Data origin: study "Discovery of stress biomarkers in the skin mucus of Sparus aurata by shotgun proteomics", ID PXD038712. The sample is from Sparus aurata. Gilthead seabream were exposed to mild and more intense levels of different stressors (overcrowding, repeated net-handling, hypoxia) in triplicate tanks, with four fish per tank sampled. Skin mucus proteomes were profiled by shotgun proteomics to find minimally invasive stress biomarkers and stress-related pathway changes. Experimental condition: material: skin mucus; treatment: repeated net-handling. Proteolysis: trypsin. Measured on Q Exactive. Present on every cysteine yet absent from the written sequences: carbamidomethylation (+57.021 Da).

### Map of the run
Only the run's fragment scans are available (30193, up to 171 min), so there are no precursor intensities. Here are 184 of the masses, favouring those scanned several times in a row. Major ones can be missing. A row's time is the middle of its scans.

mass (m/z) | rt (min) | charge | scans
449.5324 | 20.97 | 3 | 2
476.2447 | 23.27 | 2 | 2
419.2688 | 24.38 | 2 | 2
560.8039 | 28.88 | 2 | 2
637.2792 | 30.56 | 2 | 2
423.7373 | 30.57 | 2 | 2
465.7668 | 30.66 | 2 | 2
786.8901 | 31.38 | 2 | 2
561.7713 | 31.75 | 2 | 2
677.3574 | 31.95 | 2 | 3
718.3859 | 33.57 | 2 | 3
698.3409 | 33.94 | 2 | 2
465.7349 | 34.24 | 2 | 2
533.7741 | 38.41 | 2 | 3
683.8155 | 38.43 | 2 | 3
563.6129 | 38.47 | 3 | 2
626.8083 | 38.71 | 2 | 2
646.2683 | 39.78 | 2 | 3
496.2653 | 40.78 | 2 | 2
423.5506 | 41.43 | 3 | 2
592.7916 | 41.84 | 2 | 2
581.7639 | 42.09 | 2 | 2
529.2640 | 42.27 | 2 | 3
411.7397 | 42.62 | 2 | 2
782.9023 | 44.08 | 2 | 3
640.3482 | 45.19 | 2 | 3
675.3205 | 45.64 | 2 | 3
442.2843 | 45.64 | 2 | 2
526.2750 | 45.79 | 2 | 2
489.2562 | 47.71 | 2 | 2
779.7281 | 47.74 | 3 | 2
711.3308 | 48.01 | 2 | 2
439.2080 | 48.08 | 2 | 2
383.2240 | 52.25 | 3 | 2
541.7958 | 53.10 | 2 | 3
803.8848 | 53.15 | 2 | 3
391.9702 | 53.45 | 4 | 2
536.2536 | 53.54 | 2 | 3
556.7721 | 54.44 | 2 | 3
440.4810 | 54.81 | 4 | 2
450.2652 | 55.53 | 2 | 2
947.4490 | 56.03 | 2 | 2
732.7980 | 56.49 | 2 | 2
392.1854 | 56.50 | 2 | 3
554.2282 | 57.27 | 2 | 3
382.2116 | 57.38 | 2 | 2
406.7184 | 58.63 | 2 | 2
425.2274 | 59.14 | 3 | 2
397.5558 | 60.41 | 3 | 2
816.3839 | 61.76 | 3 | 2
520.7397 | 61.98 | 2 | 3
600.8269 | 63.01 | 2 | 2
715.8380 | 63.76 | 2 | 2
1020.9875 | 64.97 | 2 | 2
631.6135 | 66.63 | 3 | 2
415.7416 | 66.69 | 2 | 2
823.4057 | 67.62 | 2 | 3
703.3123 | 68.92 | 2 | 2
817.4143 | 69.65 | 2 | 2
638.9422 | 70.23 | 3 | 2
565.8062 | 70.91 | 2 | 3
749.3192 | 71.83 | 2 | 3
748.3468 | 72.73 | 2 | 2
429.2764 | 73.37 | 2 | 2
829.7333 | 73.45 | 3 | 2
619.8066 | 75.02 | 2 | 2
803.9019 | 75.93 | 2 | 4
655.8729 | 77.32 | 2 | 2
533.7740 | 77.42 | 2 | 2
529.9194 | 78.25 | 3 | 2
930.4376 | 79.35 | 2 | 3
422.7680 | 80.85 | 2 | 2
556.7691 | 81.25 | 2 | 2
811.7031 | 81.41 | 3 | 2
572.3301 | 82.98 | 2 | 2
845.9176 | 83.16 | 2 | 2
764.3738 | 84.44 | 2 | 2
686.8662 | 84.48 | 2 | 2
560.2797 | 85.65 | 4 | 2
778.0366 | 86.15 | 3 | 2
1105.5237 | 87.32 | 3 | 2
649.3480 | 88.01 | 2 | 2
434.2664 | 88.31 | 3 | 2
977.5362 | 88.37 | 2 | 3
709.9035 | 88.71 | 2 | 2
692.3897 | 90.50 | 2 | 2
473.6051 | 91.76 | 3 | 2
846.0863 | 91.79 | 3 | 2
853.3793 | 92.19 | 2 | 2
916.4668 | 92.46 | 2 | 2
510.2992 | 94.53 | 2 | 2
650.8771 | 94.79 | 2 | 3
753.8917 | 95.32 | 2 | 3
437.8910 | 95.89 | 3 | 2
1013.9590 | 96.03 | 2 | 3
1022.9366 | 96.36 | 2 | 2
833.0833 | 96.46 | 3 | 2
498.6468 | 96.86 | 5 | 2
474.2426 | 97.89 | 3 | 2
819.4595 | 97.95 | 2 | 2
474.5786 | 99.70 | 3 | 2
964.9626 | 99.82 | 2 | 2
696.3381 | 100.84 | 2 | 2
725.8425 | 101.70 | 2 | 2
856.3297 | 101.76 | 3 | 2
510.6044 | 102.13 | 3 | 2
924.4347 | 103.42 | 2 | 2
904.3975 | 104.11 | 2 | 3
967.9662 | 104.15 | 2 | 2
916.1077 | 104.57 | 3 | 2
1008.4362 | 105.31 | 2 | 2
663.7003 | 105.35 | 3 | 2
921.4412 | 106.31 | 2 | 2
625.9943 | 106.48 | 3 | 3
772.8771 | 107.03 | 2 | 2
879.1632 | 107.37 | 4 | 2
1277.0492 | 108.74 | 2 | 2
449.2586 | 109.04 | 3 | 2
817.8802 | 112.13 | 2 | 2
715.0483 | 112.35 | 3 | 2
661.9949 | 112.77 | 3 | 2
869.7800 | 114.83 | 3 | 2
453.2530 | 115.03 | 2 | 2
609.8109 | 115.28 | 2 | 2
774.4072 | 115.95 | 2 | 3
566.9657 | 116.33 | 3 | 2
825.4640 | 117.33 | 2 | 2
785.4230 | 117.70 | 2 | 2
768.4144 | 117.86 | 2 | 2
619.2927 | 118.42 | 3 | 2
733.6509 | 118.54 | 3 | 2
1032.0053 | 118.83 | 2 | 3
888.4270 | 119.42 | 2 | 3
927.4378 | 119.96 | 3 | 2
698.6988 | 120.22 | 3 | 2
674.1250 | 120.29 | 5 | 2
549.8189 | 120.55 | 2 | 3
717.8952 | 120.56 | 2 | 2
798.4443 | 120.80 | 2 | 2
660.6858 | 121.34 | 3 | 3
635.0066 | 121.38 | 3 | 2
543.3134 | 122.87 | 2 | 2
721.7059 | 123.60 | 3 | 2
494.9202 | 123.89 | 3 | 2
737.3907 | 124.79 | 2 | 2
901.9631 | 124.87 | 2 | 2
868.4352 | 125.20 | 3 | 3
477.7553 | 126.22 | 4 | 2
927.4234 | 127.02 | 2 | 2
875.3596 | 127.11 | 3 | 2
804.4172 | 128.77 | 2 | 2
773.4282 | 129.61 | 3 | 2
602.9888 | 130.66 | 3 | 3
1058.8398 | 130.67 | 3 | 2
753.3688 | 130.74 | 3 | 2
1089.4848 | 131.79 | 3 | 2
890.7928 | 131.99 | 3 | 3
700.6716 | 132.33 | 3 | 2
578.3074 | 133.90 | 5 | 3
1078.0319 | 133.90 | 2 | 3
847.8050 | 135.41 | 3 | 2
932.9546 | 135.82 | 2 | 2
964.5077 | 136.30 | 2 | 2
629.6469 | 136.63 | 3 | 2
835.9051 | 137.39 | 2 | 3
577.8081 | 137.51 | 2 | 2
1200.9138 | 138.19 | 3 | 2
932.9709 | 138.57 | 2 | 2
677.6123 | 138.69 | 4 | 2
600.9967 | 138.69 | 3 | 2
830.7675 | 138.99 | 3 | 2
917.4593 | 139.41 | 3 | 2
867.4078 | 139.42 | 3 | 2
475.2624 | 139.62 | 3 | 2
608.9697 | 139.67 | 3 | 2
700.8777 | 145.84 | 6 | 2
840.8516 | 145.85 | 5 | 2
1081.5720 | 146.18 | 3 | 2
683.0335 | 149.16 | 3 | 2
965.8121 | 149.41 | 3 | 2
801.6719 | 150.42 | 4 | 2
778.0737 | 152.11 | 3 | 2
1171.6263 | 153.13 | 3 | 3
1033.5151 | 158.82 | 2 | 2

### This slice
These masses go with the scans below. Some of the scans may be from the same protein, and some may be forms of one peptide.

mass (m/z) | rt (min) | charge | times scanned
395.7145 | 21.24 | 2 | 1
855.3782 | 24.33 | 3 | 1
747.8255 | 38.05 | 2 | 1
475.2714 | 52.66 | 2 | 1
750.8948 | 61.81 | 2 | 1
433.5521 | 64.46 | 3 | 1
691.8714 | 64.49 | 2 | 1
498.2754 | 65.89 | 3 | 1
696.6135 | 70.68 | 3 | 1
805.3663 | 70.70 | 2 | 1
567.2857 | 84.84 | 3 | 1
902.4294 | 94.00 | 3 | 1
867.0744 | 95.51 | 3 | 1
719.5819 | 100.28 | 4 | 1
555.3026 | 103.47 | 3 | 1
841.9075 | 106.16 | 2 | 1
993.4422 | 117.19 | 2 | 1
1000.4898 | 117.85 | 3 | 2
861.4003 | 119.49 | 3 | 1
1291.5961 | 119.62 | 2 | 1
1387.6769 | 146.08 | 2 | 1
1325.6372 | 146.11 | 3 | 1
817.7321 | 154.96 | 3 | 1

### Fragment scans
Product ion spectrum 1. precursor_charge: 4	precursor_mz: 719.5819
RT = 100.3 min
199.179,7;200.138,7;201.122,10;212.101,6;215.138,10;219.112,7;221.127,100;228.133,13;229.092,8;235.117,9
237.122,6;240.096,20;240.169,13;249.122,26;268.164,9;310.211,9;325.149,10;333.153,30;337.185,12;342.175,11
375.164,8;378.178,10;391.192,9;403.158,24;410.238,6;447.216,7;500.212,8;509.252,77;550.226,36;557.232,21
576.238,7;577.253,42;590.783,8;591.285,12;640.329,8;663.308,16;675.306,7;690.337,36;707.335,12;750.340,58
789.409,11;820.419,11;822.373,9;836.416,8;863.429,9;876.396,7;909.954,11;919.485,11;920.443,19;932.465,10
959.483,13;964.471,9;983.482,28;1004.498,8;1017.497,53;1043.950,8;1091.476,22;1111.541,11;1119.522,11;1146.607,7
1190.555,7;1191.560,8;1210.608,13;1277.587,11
Peak assignments: a2 (221.127) | b2 (249.122) | internal-FAN (333.153) | b3-H2O (378.178) | y3 (391.192) | y5 (577.253) | y6 (690.337) | y7 (789.409) | y25(3+) (876.396) | y9 (1004.498) | b20(2+) (1043.950) | y21(2+) (1091.476) | y10 (1119.522) | y11 (1190.555) | y11 M+1 (1191.560) | y12 (1277.587)
Peptide candidates:
#1 TFFANLPHASGASHCSADSQVIGESER - 0.90
Source protein: Exocyst complex component Sec8 (EXOC4, A0A671Z1S1)

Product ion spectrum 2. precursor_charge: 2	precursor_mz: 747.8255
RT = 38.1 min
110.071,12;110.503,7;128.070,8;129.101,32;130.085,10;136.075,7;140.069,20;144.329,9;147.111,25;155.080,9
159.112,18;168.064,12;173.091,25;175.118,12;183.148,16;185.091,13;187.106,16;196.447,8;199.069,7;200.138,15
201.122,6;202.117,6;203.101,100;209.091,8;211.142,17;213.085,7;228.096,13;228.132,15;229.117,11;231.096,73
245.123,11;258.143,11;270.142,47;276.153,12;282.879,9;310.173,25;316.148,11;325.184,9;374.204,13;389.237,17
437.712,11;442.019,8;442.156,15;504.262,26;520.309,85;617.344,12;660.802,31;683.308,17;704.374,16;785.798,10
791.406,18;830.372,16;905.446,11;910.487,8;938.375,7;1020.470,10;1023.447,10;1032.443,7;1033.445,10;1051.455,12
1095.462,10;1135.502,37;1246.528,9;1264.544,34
Peak assignments: y1-H2O (129.101) | y1-NH3 (130.085) | y1 (147.111) | a2 (203.101) | b2-H2O (213.085) | b2 (231.096) | y2-H2O (258.143) | y2 (276.153) | internal-SID (316.148) | y3 (389.237) | y4 (504.262) | y5 (617.344) | y6 (704.374) | y7 (791.406) | y8 (905.446) | y9 (1020.470) | y10 (1135.502) | y11-H2O (1246.528) | y11 (1264.544)
Peptide candidates:
#1 TEEDDNSSIDLEK - 0.99
Source protein: Phosphatidylinositol 4-phosphate 3-kinase C2 domain-containing subunit alpha (PIK3C2A, A0A671YHS2)

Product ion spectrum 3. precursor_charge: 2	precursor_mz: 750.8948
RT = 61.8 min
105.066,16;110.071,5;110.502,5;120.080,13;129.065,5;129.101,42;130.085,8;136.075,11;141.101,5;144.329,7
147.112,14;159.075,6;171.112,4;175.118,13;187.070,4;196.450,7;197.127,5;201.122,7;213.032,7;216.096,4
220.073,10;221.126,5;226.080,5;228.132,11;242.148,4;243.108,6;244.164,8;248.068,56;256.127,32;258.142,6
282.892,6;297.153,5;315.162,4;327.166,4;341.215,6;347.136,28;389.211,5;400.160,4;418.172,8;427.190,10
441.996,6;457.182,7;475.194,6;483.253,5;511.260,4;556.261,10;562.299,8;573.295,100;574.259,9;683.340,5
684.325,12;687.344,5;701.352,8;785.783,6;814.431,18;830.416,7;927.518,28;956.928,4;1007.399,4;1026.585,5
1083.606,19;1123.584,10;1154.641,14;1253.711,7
Peak assignments: internal-AG (129.065) | y1-H2O (129.101) | y1-NH3 (130.085) | y1 (147.112) | internal-VA (171.112) | a2 (220.073) | internal-VAG (228.132) | internal-LQ (242.148) | internal-NQ (243.108) | b2 (248.068) | y2-NH3 (258.142) | internal-AGVI (341.215) | b3 (347.136) | y3 (389.211) | b4-H2O (400.160) | b4 (418.172) | internal-QPSN (427.190) | b5-H2O (457.182) | b5 (475.194) | y5 (573.295) | b6 (574.259) | y6-H2O (683.340) | y6-NH3 (684.325) | b7 (687.344) | y6 (701.352) | y7 (814.431) | y8 (927.518) | y9 (1026.585) | y10 (1083.606) | y11 (1154.641) | y12 (1253.711)
Peptide candidates:
#1 SCVAGVILQPSNQK - 0.99
Source protein: Epiplakin 1 (EPPK1, A0A671YTV0)

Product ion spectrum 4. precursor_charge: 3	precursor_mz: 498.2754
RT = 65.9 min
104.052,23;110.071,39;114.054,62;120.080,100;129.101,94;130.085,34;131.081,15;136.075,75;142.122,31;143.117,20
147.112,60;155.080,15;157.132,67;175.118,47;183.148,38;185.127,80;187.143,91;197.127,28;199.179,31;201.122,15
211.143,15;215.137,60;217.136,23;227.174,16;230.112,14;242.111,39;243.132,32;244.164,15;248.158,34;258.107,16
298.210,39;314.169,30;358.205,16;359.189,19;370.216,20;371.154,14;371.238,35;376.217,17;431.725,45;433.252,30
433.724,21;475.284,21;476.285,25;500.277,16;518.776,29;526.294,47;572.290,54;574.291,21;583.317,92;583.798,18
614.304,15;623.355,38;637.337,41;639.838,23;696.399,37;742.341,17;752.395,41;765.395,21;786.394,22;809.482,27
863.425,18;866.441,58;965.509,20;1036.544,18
Peak assignments: Imm-H (110.071) | y1 (175.118) | a2 (187.143) | b2-H2O (197.127) | b2 (215.137) | internal-LEA (314.169) | y3 (371.238) | y7(2+) (433.724) | y4 (500.277) | y9(2+) (518.776) | y10-H2O(2+) (574.291) | y5 (637.337) | y11(2+) (639.838) | y6 (765.395) | y7 (866.441) | y8 (965.509) | y9 (1036.544)
Peptide candidates:
#1 LTLEAVTQHEPVR - 0.99
Source protein: Epiplakin 1 (EPPK1, A0A671YTV0)
Likely co-fragmented peptide: AILLGPPGAGK (2+, m/z 497.31): y1 (147.112) | b2 (185.127) | b3 (298.210) | y6 (526.294) | y7 (583.317) | y8 (696.399) | y9 (809.482)

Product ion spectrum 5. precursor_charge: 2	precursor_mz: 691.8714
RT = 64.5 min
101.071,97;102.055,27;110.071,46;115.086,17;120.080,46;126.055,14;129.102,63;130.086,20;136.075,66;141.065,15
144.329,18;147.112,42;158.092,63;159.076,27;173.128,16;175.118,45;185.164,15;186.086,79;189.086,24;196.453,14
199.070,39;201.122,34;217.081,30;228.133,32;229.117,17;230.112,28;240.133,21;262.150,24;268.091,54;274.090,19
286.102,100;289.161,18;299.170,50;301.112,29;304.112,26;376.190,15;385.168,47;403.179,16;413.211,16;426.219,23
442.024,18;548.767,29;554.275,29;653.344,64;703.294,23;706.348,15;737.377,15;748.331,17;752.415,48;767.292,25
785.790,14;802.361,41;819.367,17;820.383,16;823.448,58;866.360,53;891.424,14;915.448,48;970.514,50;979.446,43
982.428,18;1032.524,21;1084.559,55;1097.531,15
Peak assignments: Imm-Q (101.071) | Imm-H (110.071) | Imm-F (120.080) | a2 (158.092) | y1 (175.118) | b2 (186.086) | y2 (289.161) | b3 (299.170) | b4 (413.211) | y3 (426.219) | y4 (554.275) | y5 (653.344) | y6 (752.415) | y7 (823.448) | y8 (970.514) | y9 (1084.559)
Peptide candidates:
#1 NALNFAVVQHNR - 0.99
Source protein: Cystatin-C-like (LOC115596309, A0A671YRD3)
Likely co-fragmented peptide: DTSVIVEM[Oxidation]DNSR (2+, m/z 691.32): b2 (217.081) | y2 (262.150) | b3 (304.112) | y3 (376.190) | b4 (403.179) | y6 (767.292) | y7 (866.360) | y8 (979.446)

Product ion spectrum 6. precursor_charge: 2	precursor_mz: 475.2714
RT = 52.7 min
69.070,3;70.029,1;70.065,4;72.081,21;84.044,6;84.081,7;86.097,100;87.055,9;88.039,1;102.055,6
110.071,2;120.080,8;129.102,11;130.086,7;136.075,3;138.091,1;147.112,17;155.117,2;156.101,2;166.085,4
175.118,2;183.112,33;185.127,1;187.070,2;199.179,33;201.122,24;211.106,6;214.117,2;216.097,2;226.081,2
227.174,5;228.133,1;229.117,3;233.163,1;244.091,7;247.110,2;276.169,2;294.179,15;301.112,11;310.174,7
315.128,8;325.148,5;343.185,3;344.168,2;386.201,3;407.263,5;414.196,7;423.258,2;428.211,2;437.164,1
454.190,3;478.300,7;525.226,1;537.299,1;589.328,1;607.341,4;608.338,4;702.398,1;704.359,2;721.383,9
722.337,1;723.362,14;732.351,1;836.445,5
Peak assignments: Imm-K-NH3 (84.081) | Imm-L/I (86.097) | Imm-N (87.055) | Imm-D (88.039) | y1-H2O (129.102) | y1-NH3 (130.086) | Imm-Y (136.075) | y1 (147.112) | internal-DA (187.070) | a2 (199.179) | b2 (227.174) | internal-NL (228.133) | internal-DAN (301.112) | y2 (310.174) | internal-IDAN (414.196) | y3 (423.258) | y4 (537.299) | y5 (608.338) | y6 (723.362) | y7 (836.445)
Peptide candidates:
#1 IIDANLYK - 0.99
Source protein: Epiplakin 1 (EPPK1, A0A671YTV0)
Likely co-fragmented peptide: EVNEALFK (2+, m/z 475.25): b2 (229.117) | y2 (294.179) | y3 (407.263) | y4 (478.300) | y5 (607.341) | y6 (721.383)

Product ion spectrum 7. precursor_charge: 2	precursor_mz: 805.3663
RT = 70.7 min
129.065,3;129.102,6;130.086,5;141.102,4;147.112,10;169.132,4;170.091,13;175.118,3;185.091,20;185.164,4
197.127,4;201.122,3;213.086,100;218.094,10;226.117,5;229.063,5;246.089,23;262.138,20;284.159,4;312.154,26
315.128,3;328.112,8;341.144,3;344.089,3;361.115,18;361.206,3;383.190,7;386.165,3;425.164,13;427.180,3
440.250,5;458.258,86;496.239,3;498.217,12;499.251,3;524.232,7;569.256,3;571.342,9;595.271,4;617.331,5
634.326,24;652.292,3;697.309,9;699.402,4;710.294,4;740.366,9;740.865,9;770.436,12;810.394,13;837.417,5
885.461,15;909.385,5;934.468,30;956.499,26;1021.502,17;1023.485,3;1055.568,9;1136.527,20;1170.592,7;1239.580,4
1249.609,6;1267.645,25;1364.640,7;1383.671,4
Peak assignments: y1 (175.118) | a2 (218.094) | b2-NH3 (229.063) | b2 (246.089) | b3-NH3 (344.089) | b3 (361.115) | y5 (617.331) | y7 (837.417) | y8 (934.468) | y9 (1021.502) | y10 (1136.527) | y11 (1249.609) | y12 (1364.640)
Peptide candidates:
#1 NMDIDSPGYTNLNR - 0.99
Source protein: Tubulin alpha chain (tuba5, A0A671U7Z7)
Likely co-fragmented peptide: GAPDPDVADAQIPVDK (2+, m/z 804.40): b2 (129.065) | y1 (147.112) | b3 (226.117) | y2 (262.138) | b4 (341.144) | y3 (361.206) | y4 (458.258) | y5 (571.342) | b7 (652.292) | y6 (699.402) | y7 (770.436) | y8 (885.461) | b10 (909.385) | y9 (956.499) | y10 (1055.568) | y11 (1170.592) | y12 (1267.645)

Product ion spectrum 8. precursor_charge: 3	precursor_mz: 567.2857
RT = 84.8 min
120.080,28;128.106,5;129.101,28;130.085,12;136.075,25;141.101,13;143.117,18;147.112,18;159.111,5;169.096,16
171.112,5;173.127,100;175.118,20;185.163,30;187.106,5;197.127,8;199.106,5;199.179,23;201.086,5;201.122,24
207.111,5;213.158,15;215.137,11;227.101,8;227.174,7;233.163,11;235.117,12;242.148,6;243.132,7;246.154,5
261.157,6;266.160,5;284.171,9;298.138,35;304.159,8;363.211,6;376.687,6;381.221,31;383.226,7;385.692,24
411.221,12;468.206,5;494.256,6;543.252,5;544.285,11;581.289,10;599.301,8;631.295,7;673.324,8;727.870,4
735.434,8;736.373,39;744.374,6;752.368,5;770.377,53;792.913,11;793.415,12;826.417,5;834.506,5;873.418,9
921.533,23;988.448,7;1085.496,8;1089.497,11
Peak assignments: y1-H2O (129.101) | y1-NH3 (130.085) | Imm-Y (136.075) | y1 (147.112) | a2 (173.127) | b2 (201.122) | y2-H2O (266.160) | y2 (284.171) | internal-PAE (298.138) | y3-H2O (363.211) | y6-H2O(2+) (376.687) | y3 (381.221) | y6(2+) (385.692) | internal-LPAE (411.221) | y4 (544.285) | internal-PAEITS (599.301) | y5 (673.324) | y6-H2O (752.368) | y6 (770.377) | y8 (988.448) | y9 (1089.497)
Peptide candidates:
#1 SLPAEITSMPEYPHK - 0.99
Source protein: DNA-(apurinic or apyrimidinic site) endonuclease (APEX1, A0A671VI81)

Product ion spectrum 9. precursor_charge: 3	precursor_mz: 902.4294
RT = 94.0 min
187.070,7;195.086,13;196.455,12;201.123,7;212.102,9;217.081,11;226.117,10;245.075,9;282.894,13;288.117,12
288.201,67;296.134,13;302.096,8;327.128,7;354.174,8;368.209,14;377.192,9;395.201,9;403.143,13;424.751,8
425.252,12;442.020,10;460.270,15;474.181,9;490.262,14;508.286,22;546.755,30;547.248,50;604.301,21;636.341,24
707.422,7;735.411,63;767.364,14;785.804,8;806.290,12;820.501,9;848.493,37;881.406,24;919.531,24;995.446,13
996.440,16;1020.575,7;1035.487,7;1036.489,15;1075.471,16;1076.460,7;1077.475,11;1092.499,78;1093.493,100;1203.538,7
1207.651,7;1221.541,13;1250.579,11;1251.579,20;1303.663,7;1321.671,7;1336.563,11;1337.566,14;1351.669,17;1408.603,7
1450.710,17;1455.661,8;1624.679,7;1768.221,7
Peak assignments: b2 (195.086) | internal-ATD (288.117) | b3 (296.134) | internal-DAD (302.096) | b7(2+) (368.209) | b4-H2O (377.192) | b4 (395.201) | internal-TDAD (403.143) | b8(2+) (424.751) | b9(2+) (460.270) | b5 (508.286) | b6 (636.341) | b7 (735.411) | y6 (767.364) | a8 (820.501) | b8 (848.493) | b9 (919.531) | b10 (1020.575) | b13-H2O (1303.663) | b13 (1321.671) | b14 (1450.710)
Peptide candidates:
#1 GHTVIQVLATDADEPNNYNSDLRY - 0.98
Source protein: Cadherin-1 (CDH1, A0A0E3DBY0)

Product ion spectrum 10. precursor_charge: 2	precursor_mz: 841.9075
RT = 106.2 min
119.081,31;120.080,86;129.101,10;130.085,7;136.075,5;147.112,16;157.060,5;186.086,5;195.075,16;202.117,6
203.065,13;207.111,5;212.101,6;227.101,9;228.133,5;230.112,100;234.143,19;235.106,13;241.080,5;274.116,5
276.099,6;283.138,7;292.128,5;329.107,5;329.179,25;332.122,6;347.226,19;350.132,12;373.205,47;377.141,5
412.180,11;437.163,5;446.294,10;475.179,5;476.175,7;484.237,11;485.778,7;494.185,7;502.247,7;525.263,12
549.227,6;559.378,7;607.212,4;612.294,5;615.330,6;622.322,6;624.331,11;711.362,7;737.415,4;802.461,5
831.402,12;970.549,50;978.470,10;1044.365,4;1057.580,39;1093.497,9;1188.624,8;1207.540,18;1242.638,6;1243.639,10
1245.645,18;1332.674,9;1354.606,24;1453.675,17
Peak assignments: Imm-F (120.080) | y1-H2O (129.101) | y1-NH3 (130.085) | y1 (147.112) | internal-AN (186.086) | b2 (203.065) | internal-FS-CO (207.111) | y2 (234.143) | internal-FS (235.106) | internal-FSG-H2O (274.116) | internal-SGM (276.099) | internal-PAN (283.138) | internal-FSG (292.128) | b3-H2O (332.122) | y3 (347.226) | b3 (350.132) | internal-PANE (412.180) | b4 (437.163) | y4 (446.294) | b5-H2O (476.175) | y9(2+) (485.778) | b5 (494.185) | internal-PANEL (525.263) | y5 (559.378) | b6-H2O (607.212) | internal-PANELV (624.331) | y7 (802.461) | y9 (970.549) | y10 (1057.580) | y11 (1188.624) | y12 (1245.645) | y13 (1332.674)
Peptide candidates:
#1 SDFSGMSPANELVLSK selected as M+1 - 0.99
Source protein: a variant or close relative of Serpin B6 (LOC115569725, A0A671Z396)

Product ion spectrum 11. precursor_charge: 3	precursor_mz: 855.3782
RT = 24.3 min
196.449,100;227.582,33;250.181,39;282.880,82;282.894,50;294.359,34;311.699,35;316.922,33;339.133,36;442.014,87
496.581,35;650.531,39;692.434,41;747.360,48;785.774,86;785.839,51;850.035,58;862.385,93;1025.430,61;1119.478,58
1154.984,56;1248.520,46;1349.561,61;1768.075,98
Peak assignments: y7 (747.360) | y8 (862.385) | y19(2+) (1025.430) | y10 (1119.478) | y11 (1248.520) | y12 (1349.561)
Peptide candidates:
#1 KQEEAEGEADKTEEQDEEAGSVR - 0.90
Source protein: E3 UFM1-protein ligase 1 (UFL1, A0A671U920)

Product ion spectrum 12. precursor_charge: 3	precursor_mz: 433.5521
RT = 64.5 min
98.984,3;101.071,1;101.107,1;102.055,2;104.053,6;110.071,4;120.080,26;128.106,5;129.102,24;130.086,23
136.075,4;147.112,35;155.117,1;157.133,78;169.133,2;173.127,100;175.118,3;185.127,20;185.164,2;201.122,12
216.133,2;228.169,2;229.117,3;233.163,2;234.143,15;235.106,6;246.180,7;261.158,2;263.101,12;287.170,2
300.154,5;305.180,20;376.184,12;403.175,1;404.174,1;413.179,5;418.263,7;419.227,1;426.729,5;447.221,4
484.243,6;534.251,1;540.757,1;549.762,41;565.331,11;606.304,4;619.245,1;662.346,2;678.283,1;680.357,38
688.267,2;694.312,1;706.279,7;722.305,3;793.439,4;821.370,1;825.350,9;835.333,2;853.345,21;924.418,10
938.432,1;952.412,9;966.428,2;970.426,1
Peak assignments: Imm-K (101.107) | Imm-E (102.055) | Imm-M (104.053) | Imm-F (120.080) | y1-H2O (129.102) | y1-NH3 (130.086) | y1 (147.112) | a2 (173.127) | b2 (201.122) | y2-H2O (228.169) | internal-SF (235.106) | y2 (246.180) | internal-MDR (403.175) | y7(2+) (426.729) | y8(2+) (484.243) | y9-H2O(2+) (540.757) | y9(2+) (549.762) | y10(2+) (606.304)
Peptide candidates:
#1 SLMDRESSFVK - 0.99
Source protein: Cadherin-1 (CDH1, A0A0E3DBY0)
Likely co-fragmented peptide: ALDFIASK (2+, m/z 432.75): b2 (185.127) | y2 (234.143) | b3 (300.154) | y3 (305.180) | y4 (418.263) | b4 (447.221) | y5 (565.331) | y6 (680.357) | y7 (793.439)

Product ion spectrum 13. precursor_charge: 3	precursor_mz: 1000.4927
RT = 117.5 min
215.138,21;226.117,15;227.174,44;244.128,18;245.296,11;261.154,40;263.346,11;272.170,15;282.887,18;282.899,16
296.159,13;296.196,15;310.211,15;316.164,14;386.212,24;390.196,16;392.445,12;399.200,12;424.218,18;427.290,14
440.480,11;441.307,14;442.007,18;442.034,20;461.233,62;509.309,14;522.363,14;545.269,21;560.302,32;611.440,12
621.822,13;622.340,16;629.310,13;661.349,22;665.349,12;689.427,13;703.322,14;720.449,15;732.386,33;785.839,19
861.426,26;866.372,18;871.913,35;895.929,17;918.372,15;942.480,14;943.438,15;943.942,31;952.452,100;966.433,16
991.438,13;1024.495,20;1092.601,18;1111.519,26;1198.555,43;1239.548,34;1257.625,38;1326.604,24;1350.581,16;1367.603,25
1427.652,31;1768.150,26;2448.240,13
Peak assignments: b2 (227.174) | y2-NH3 (244.128) | y2 (261.154) | internal-PAF (316.164) | y3 (390.196) | internal-ILTV (427.290) | b4 (441.307) | y4 (461.233) | b5-H2O (522.363) | internal-PAFTQ (545.269) | y5 (560.302) | y6 (661.349) | y7 (732.386) | y8 (861.426) | y16(2+) (871.913) | y9 (1024.495) | y10 (1111.519) | y11 (1198.555) | b12 (1257.625) | y12 (1326.604) | y13 (1427.652)
Peptide candidates:
#1 IILTVTDSNDNAPAFTQSSYEATVAENK - 0.90
Source protein: Cadherin-1 (CDH1, A0A0E3DBY0)

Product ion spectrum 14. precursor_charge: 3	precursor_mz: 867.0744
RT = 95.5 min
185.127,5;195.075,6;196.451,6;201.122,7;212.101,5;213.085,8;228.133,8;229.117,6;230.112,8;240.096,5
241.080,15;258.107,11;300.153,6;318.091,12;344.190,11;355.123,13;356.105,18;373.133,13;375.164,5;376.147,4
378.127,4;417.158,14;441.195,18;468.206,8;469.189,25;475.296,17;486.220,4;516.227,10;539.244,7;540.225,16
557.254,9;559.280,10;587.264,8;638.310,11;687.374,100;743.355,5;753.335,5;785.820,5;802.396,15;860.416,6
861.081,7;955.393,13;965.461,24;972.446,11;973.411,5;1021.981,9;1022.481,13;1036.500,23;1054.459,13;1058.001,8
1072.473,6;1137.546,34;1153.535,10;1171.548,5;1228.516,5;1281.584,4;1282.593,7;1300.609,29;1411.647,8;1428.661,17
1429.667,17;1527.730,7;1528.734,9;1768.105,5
Peak assignments: internal-LA (185.127) | internal-DL-CO (201.122) | internal-DP (213.085) | internal-VQ (228.133) | internal-DL (229.117) | a2 (230.112) | b2-H2O (240.096) | b2-NH3 (241.080) | b2 (258.107) | internal-DLA (300.153) | internal-DSD (318.091) | y6(2+) (344.190) | b3-H2O (355.123) | b3-NH3 (356.105) | b3 (373.133) | internal-YDP (376.147) | internal-VDSD (417.158) | b4-H2O (468.206) | b4-NH3 (469.189) | y4 (475.296) | b4 (486.220) | b5-H2O (539.244) | b5-NH3 (540.225) | b5 (557.254) | b6-H2O (638.310) | y6 (687.374) | b7-H2O (753.335) | y7 (802.396) | b9-H2O (955.393) | y8 (965.461) | y17(2+) (972.446) | b9 (973.411) | y18(2+) (1021.981) | y18(2+) M+1 (1022.481) | y9 (1036.500) | b10-H2O (1054.459) | b10 (1072.473) | y10 (1137.546) | b11-H2O (1153.535) | b11 (1171.548) | b12-H2O (1281.584) | b12-H2O M+1 (1282.593) | y11 (1300.609) | y12-NH3 (1411.647) | y12 (1428.661) | y12 M+1 (1429.667) | y13 (1527.730) | y13 M+1 (1528.734)
Peptide candidates:
#1 QEDLAVDSDVVQYTAYDPDTARK - 0.99
Source protein: Cadherin-1 (CDH1, A0A0E3DBY0)

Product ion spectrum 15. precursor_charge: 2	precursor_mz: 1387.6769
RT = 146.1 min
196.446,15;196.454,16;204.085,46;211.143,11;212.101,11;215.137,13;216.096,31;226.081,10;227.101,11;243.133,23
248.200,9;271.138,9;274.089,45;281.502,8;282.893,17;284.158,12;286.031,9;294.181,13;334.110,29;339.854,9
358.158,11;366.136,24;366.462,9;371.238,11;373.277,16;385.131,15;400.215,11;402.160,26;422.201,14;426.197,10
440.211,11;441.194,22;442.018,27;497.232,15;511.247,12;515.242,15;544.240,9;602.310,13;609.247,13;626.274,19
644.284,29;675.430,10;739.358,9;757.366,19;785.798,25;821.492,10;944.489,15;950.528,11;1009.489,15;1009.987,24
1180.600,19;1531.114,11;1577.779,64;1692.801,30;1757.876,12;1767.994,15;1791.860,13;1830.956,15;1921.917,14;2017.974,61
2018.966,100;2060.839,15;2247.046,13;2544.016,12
Peak assignments: a2 (215.137) | b2 (243.133) | y3 (373.277) | internal-LSQA (400.215) | internal-SQAD (402.160) | b4-H2O (440.211) | b4-NH3 (441.194) | b5-H2O (511.247) | b6-H2O (626.274) | b6 (644.284) | b7-H2O (739.358) | b7 (757.366) | y7 (821.492) | y8 (950.528) | y18(2+) (1009.489) | y18(2+) M+1 (1009.987) | y14 (1577.779) | y15 (1692.801) | y16 (1791.860) | y18 (2017.974) | y18 M+1 (2018.966)
Peptide candidates:
#1 ELSQADLPEVDPEENSAEFMGILIK - 0.90
Source protein: Exocyst complex component Sec8 (EXOC4, A0A671Z1S1)

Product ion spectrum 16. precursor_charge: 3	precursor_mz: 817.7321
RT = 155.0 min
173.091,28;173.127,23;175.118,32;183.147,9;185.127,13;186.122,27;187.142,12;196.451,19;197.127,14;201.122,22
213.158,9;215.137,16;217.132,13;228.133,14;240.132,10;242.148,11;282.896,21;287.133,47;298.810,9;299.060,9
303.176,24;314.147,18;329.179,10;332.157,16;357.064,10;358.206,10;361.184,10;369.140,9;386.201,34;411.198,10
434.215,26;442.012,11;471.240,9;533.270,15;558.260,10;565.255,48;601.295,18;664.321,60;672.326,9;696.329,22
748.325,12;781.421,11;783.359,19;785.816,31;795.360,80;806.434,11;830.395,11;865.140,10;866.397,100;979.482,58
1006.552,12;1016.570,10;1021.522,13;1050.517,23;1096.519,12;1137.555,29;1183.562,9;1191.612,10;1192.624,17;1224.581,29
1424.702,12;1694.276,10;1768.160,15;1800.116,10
Peak assignments: b2 (173.091) | internal-SI-CO (173.127) | y1 (175.118) | internal-AL (185.127) | internal-SI (201.122) | b3 (287.133) | y3 (303.176) | internal-SPF-H2O (314.147) | internal-SPF (332.157) | a4 (358.206) | internal-NVF (361.184) | b4 (386.201) | y4 (434.215) | b5 (533.270) | y5 (565.255) | y6 (664.321) | b6 (696.329) | b7 (783.359) | y7 (795.360) | y8 (866.397) | y9 (979.482) | y10 (1050.517) | y11 (1137.555) | y12 (1224.581) | y14 (1424.702)
Peptide candidates:
#1 TANVFYSPFSISSALAMVMMGAR - 0.99
Source protein: Serpin B6 (LOC115569725, A0A671Z396)

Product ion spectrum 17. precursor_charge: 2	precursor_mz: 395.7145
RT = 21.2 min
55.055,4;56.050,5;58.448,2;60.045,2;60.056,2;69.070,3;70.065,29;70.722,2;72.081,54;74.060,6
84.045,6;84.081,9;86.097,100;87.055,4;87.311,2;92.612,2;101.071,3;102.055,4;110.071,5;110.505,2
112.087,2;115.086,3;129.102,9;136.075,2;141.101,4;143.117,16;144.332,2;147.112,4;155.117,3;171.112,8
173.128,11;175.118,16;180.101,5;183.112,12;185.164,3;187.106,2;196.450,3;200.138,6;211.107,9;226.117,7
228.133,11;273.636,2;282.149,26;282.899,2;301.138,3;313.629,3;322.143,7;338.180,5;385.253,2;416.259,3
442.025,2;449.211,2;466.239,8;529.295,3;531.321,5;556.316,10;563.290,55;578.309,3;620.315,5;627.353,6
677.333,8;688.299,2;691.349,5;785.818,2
Peak assignments: Imm-V (72.081) | Imm-Q-NH3 (84.045) | Imm-L/I (86.097) | Imm-Q (101.071) | Imm-R-NH3 (112.087) | a2 (143.117) | b2 (171.112) | y1 (175.118) | a3 (200.138) | b3 (228.133) | y4-NH3(2+) (273.636) | y4(2+) (282.149) | y3 (416.259) | y5-CH4SO (556.316) | y4 (563.290) | y5 (620.315) | y6-CH4SO (627.353) | y6 (691.349)
Peptide candidates:
#1 VAGM[Oxidation]LQR - 0.95
Source protein: Exocyst complex component 3 (EXOC3, A0A671VMQ6)

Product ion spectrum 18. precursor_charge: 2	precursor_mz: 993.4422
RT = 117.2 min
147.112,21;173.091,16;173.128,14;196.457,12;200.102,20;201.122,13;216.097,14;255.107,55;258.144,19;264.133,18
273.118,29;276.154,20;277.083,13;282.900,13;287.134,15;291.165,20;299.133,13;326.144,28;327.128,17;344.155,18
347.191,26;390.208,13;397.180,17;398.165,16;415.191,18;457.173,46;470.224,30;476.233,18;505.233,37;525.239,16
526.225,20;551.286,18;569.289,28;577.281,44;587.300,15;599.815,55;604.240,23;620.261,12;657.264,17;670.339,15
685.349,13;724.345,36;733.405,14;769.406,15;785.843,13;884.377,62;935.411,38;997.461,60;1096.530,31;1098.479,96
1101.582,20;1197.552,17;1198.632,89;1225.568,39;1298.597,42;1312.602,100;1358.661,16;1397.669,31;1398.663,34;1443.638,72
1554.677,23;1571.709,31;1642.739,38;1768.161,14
Peak assignments: y1 (147.112) | internal-TA (173.091) | internal-AQ (200.102) | internal-NT (216.097) | b3-H2O (255.107) | y2-H2O (258.144) | b3 (273.118) | y2 (276.154) | internal-NTA (287.134) | b4-H2O (326.144) | b4-NH3 (327.128) | b4 (344.155) | y3 (347.191) | b5-H2O (397.180) | b5-NH3 (398.165) | b5 (415.191) | y4 (476.233) | b6-H2O (525.239) | b6-NH3 (526.225) | y5 (577.281) | b7-NH3 (657.264) | y6 (724.345) | y7 (884.377) | y8 (997.461) | y9 (1096.530) | y10 (1225.568) | y11 (1312.602) | y12 (1443.638) | y13-NH3 (1554.677) | y13 (1571.709) | y14 (1642.739)
Peptide candidates:
#1 GNTAAQMSEVLCFTEAEK - 0.90
Source protein: Serpin B6 (LOC115569725, A0A671Z396)

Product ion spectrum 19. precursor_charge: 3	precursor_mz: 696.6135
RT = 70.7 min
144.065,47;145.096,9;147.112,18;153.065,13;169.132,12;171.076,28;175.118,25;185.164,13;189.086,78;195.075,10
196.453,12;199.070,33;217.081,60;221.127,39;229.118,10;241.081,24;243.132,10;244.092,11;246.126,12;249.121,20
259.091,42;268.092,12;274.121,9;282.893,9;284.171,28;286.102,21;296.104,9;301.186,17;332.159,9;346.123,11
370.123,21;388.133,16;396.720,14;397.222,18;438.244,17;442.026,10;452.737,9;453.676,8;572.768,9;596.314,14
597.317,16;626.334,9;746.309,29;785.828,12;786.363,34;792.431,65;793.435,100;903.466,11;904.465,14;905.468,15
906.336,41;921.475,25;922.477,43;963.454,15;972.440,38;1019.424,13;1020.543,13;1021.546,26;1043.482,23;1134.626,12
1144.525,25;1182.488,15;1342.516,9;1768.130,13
Peak assignments: y1 (147.112) | a2 (189.086) | b2-H2O (199.070) | b2 (217.081) | y2 (284.171) | y7(2+) (453.676) | b6 (746.309) | b7 (906.336) | y8 (1019.424) | b9 (1182.488) | b10 (1342.516)
Peptide candidates:
#1 TDQQCICYLCSMDEHK - 0.99
Source protein: Tripartite motif-containing protein 16-like (A0A671V056)

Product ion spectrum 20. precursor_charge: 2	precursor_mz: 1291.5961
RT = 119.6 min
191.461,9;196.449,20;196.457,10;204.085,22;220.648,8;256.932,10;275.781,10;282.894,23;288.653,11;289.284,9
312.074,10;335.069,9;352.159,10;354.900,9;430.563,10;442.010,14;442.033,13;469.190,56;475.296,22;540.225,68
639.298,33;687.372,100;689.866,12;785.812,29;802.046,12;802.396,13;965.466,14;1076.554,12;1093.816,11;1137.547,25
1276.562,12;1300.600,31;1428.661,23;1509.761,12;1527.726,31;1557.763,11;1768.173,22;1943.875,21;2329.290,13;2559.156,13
Compared with scan 14, the neutral mass is about 17.02 Da lighter. Shared peaks include that scan's y4, y6, y7, y8, y10, y11, y12 and y13. Moved by the same mass: that scan's b4 to 469.190, b5 to 540.225.
Peak assignments: b4 (469.190) | y4 (475.296) | b5 (540.225) | b6 (639.298) | y6 (687.372) | y7 (802.396) | y8 (965.466) | y10 (1137.547) | y11 (1300.600) | y12 (1428.661) | y13 (1527.726) | y17 (1943.875)
Peptide candidates:
#1 [Gln->pyro-Glu]-QEDLAVDSDVVQYTAYDPDTARK - 0.99
Source protein: Cadherin-1 (CDH1, A0A0E3DBY0)

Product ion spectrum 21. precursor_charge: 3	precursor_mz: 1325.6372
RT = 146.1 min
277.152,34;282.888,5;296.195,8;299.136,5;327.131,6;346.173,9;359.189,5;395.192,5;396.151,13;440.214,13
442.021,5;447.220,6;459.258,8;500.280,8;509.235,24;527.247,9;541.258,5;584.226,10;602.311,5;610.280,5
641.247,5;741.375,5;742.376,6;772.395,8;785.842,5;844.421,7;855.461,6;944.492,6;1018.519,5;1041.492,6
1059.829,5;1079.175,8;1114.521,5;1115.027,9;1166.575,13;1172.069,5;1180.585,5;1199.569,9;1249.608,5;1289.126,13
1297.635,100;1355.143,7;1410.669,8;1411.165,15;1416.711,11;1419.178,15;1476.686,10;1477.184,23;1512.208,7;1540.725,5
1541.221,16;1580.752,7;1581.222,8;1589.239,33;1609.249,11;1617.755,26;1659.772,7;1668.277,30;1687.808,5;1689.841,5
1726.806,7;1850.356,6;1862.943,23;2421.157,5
Peak assignments: b2 (277.152) | internal-YY-CO (299.136) | internal-YY (327.131) | internal-SITG (359.189) | b3 (440.214) | y4 (500.280) | b4-H2O (509.235) | b4 (527.247) | internal-PGADQD (584.226) | b6 (741.375) | y6 (742.376) | y14(2+) (844.421) | y7 (855.461) | y8 (1018.519) | y18(2+) (1114.521) | y18(2+) M+1 (1115.027) | y20(2+) (1199.569) | y22-NH3(2+) (1289.126) | y22(2+) (1297.635) | y23(2+) (1355.143) | y24-NH3(2+) (1410.669) | y24-NH3(2+) M+1 (1411.165) | y12 (1416.711) | y24(2+) (1419.178) | y25(2+) (1476.686) | y25(2+) M+1 (1477.184) | y26(2+) (1512.208) | y27(2+) (1540.725) | y27(2+) M+1 (1541.221) | y28(2+) (1589.239) | y29-NH3(2+) (1609.249) | y29(2+) (1617.755) | y30-NH3(2+) (1659.772) | y30(2+) (1668.277)
Peptide candidates:
#1 IYYSITGPGADQDPVGLFFMDRDNGNLYLNQPLDR - 0.99
Source protein: Cadherin-1 (CDH1, A0A0E3DBY0)

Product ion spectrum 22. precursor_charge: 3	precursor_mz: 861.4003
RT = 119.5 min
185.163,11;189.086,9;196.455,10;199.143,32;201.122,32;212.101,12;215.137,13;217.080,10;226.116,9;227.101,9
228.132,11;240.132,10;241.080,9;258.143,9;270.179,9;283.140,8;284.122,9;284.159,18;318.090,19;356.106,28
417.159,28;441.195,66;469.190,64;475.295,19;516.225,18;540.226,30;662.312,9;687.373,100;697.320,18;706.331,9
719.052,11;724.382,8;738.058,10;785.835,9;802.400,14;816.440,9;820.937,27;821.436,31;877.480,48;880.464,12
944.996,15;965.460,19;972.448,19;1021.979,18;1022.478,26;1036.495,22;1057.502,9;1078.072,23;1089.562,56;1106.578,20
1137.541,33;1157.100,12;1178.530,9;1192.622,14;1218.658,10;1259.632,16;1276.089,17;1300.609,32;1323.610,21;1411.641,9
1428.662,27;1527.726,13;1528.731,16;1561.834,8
The same neutral mass as scan 20, at another charge and at about the same time. Shared peaks include scan 20's y4, y6, y7, y8, y10, y11, y12 and y13.
Peak assignments: b2 (241.080) | internal-DSD (318.090) | b3 (356.106) | internal-VDSD (417.159) | a4 (441.195) | b4 (469.190) | y4 (475.295) | b5 (540.226) | y6 (687.373) | y7 (802.400) | y8 (965.460) | y17(2+) (972.448) | y18(2+) (1021.979) | y18(2+) M+1 (1022.478) | y9 (1036.495) | y19(2+) (1057.502) | y10 (1137.541) | y11 (1300.609) | y12-NH3 (1411.641) | y12 (1428.662) | y13 (1527.726) | y13 M+1 (1528.731)
Peptide candidates:
#1 [Gln->pyro-Glu]-QEDLAVDSDVVQYTAYDPDTARK - 0.99
Source protein: Cadherin-1 (CDH1, A0A0E3DBY0)

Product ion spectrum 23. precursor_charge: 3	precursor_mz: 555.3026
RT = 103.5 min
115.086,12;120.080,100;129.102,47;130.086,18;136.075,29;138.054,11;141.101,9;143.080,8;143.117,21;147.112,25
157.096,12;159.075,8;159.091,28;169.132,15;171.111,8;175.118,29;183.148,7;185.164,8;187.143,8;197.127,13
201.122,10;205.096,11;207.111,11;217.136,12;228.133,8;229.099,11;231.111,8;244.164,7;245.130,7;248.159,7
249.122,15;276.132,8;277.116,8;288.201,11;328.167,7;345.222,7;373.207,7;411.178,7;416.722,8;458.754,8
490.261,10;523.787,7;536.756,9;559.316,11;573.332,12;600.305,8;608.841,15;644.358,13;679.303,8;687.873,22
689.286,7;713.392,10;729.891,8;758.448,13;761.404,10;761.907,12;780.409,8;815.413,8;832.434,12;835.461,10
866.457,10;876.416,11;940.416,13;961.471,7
Peak assignments: a2 (115.086) | Imm-F (120.080) | b2 (143.080) | y1 (175.118) | y6(2+) (416.722) | y8(2+) (523.787) | b7-H2O (600.305) | y10(2+) (608.841) | y11(2+) (644.358) | y12(2+) (687.873) | y13(2+) (761.404) | y13(2+) M+1 (761.907) | y6-NH3 (815.413) | y6 (832.434)
Peptide candidates:
#1 AAFSAGITIPEQFRR - 0.99
Source protein: Aldehyde dehydrogenase (ALDH3B2, A0A671U6F0)

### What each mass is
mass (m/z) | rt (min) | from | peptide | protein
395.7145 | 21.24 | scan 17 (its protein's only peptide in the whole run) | VAGM[Oxidation]LQR | EXOC3 (rests on one peptide)
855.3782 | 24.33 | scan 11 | KQEEAEGEADKTEEQDEEAGSVR | UFL1
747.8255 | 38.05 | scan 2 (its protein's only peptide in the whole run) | TEEDDNSSIDLEK | PIK3C2A (rests on one peptide)
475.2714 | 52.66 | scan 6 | IIDANLYK | EPPK1
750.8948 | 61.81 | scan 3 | SCVAGVILQPSNQK | EPPK1
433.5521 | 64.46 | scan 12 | SLMDRESSFVK | CDH1
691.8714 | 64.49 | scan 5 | NALNFAVVQHNR | Cystatin-C-like (A0A671YRD3)
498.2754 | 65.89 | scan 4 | LTLEAVTQHEPVR | EPPK1
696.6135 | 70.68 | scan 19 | TDQQCICYLCSMDEHK | Tripartite motif-containing protein 16-like (A0A671V056)
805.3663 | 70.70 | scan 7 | NMDIDSPGYTNLNR | tuba5
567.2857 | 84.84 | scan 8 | SLPAEITSMPEYPHK | APEX1
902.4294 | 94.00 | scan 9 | GHTVIQVLATDADEPNNYNSDLRY | CDH1
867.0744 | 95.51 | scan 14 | QEDLAVDSDVVQYTAYDPDTARK | CDH1
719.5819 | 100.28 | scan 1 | TFFANLPHASGASHCSADSQVIGESER | EXOC4
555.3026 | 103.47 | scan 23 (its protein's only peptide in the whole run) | AAFSAGITIPEQFRR | ALDH3B2 (rests on one peptide)
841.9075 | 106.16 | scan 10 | SDFSGMSPANELVLSK selected as M+1 | a variant or close relative of Serpin B6 (A0A671Z396)
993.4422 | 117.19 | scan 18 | GNTAAQMSEVLCFTEAEK | Serpin B6 (A0A671Z396)
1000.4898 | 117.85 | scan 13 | IILTVTDSNDNAPAFTQSSYEATVAENK | CDH1
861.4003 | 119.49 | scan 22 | [Gln->pyro-Glu]-QEDLAVDSDVVQYTAYDPDTARK | CDH1
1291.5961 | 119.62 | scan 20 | [Gln->pyro-Glu]-QEDLAVDSDVVQYTAYDPDTARK | CDH1
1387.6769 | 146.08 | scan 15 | ELSQADLPEVDPEENSAEFMGILIK | EXOC4
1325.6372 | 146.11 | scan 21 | IYYSITGPGADQDPVGLFFMDRDNGNLYLNQPLDR | CDH1
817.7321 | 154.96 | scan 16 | TANVFYSPFSISSALAMVMMGAR | Serpin B6 (A0A671Z396)

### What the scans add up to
- Scans 1 and 15: 2 peptides of Exocyst complex component Sec8 (EXOC4, A0A671Z1S1). These scans cover residues 266-290 and 732-758 of its 981 residues.
- Scans 3, 4 and 6: 3 peptides of Epiplakin 1 (EPPK1, A0A671YTV0). These scans cover residues 624-637, 936-948 and 1567-1574 of its 3396 residues.
- Scans 9, 12, 13, 14, 20, 21 and 22: 5 peptides of Cadherin-1 (CDH1, A0A0E3DBY0). These scans cover residues 212-246, 302-325, 384-411, 520-542 and 570-580 of its 902 residues.
- Scans 10, 16 and 18: 3 peptides of Serpin B6 (LOC115569725, A0A671Z396) or of its close relatives.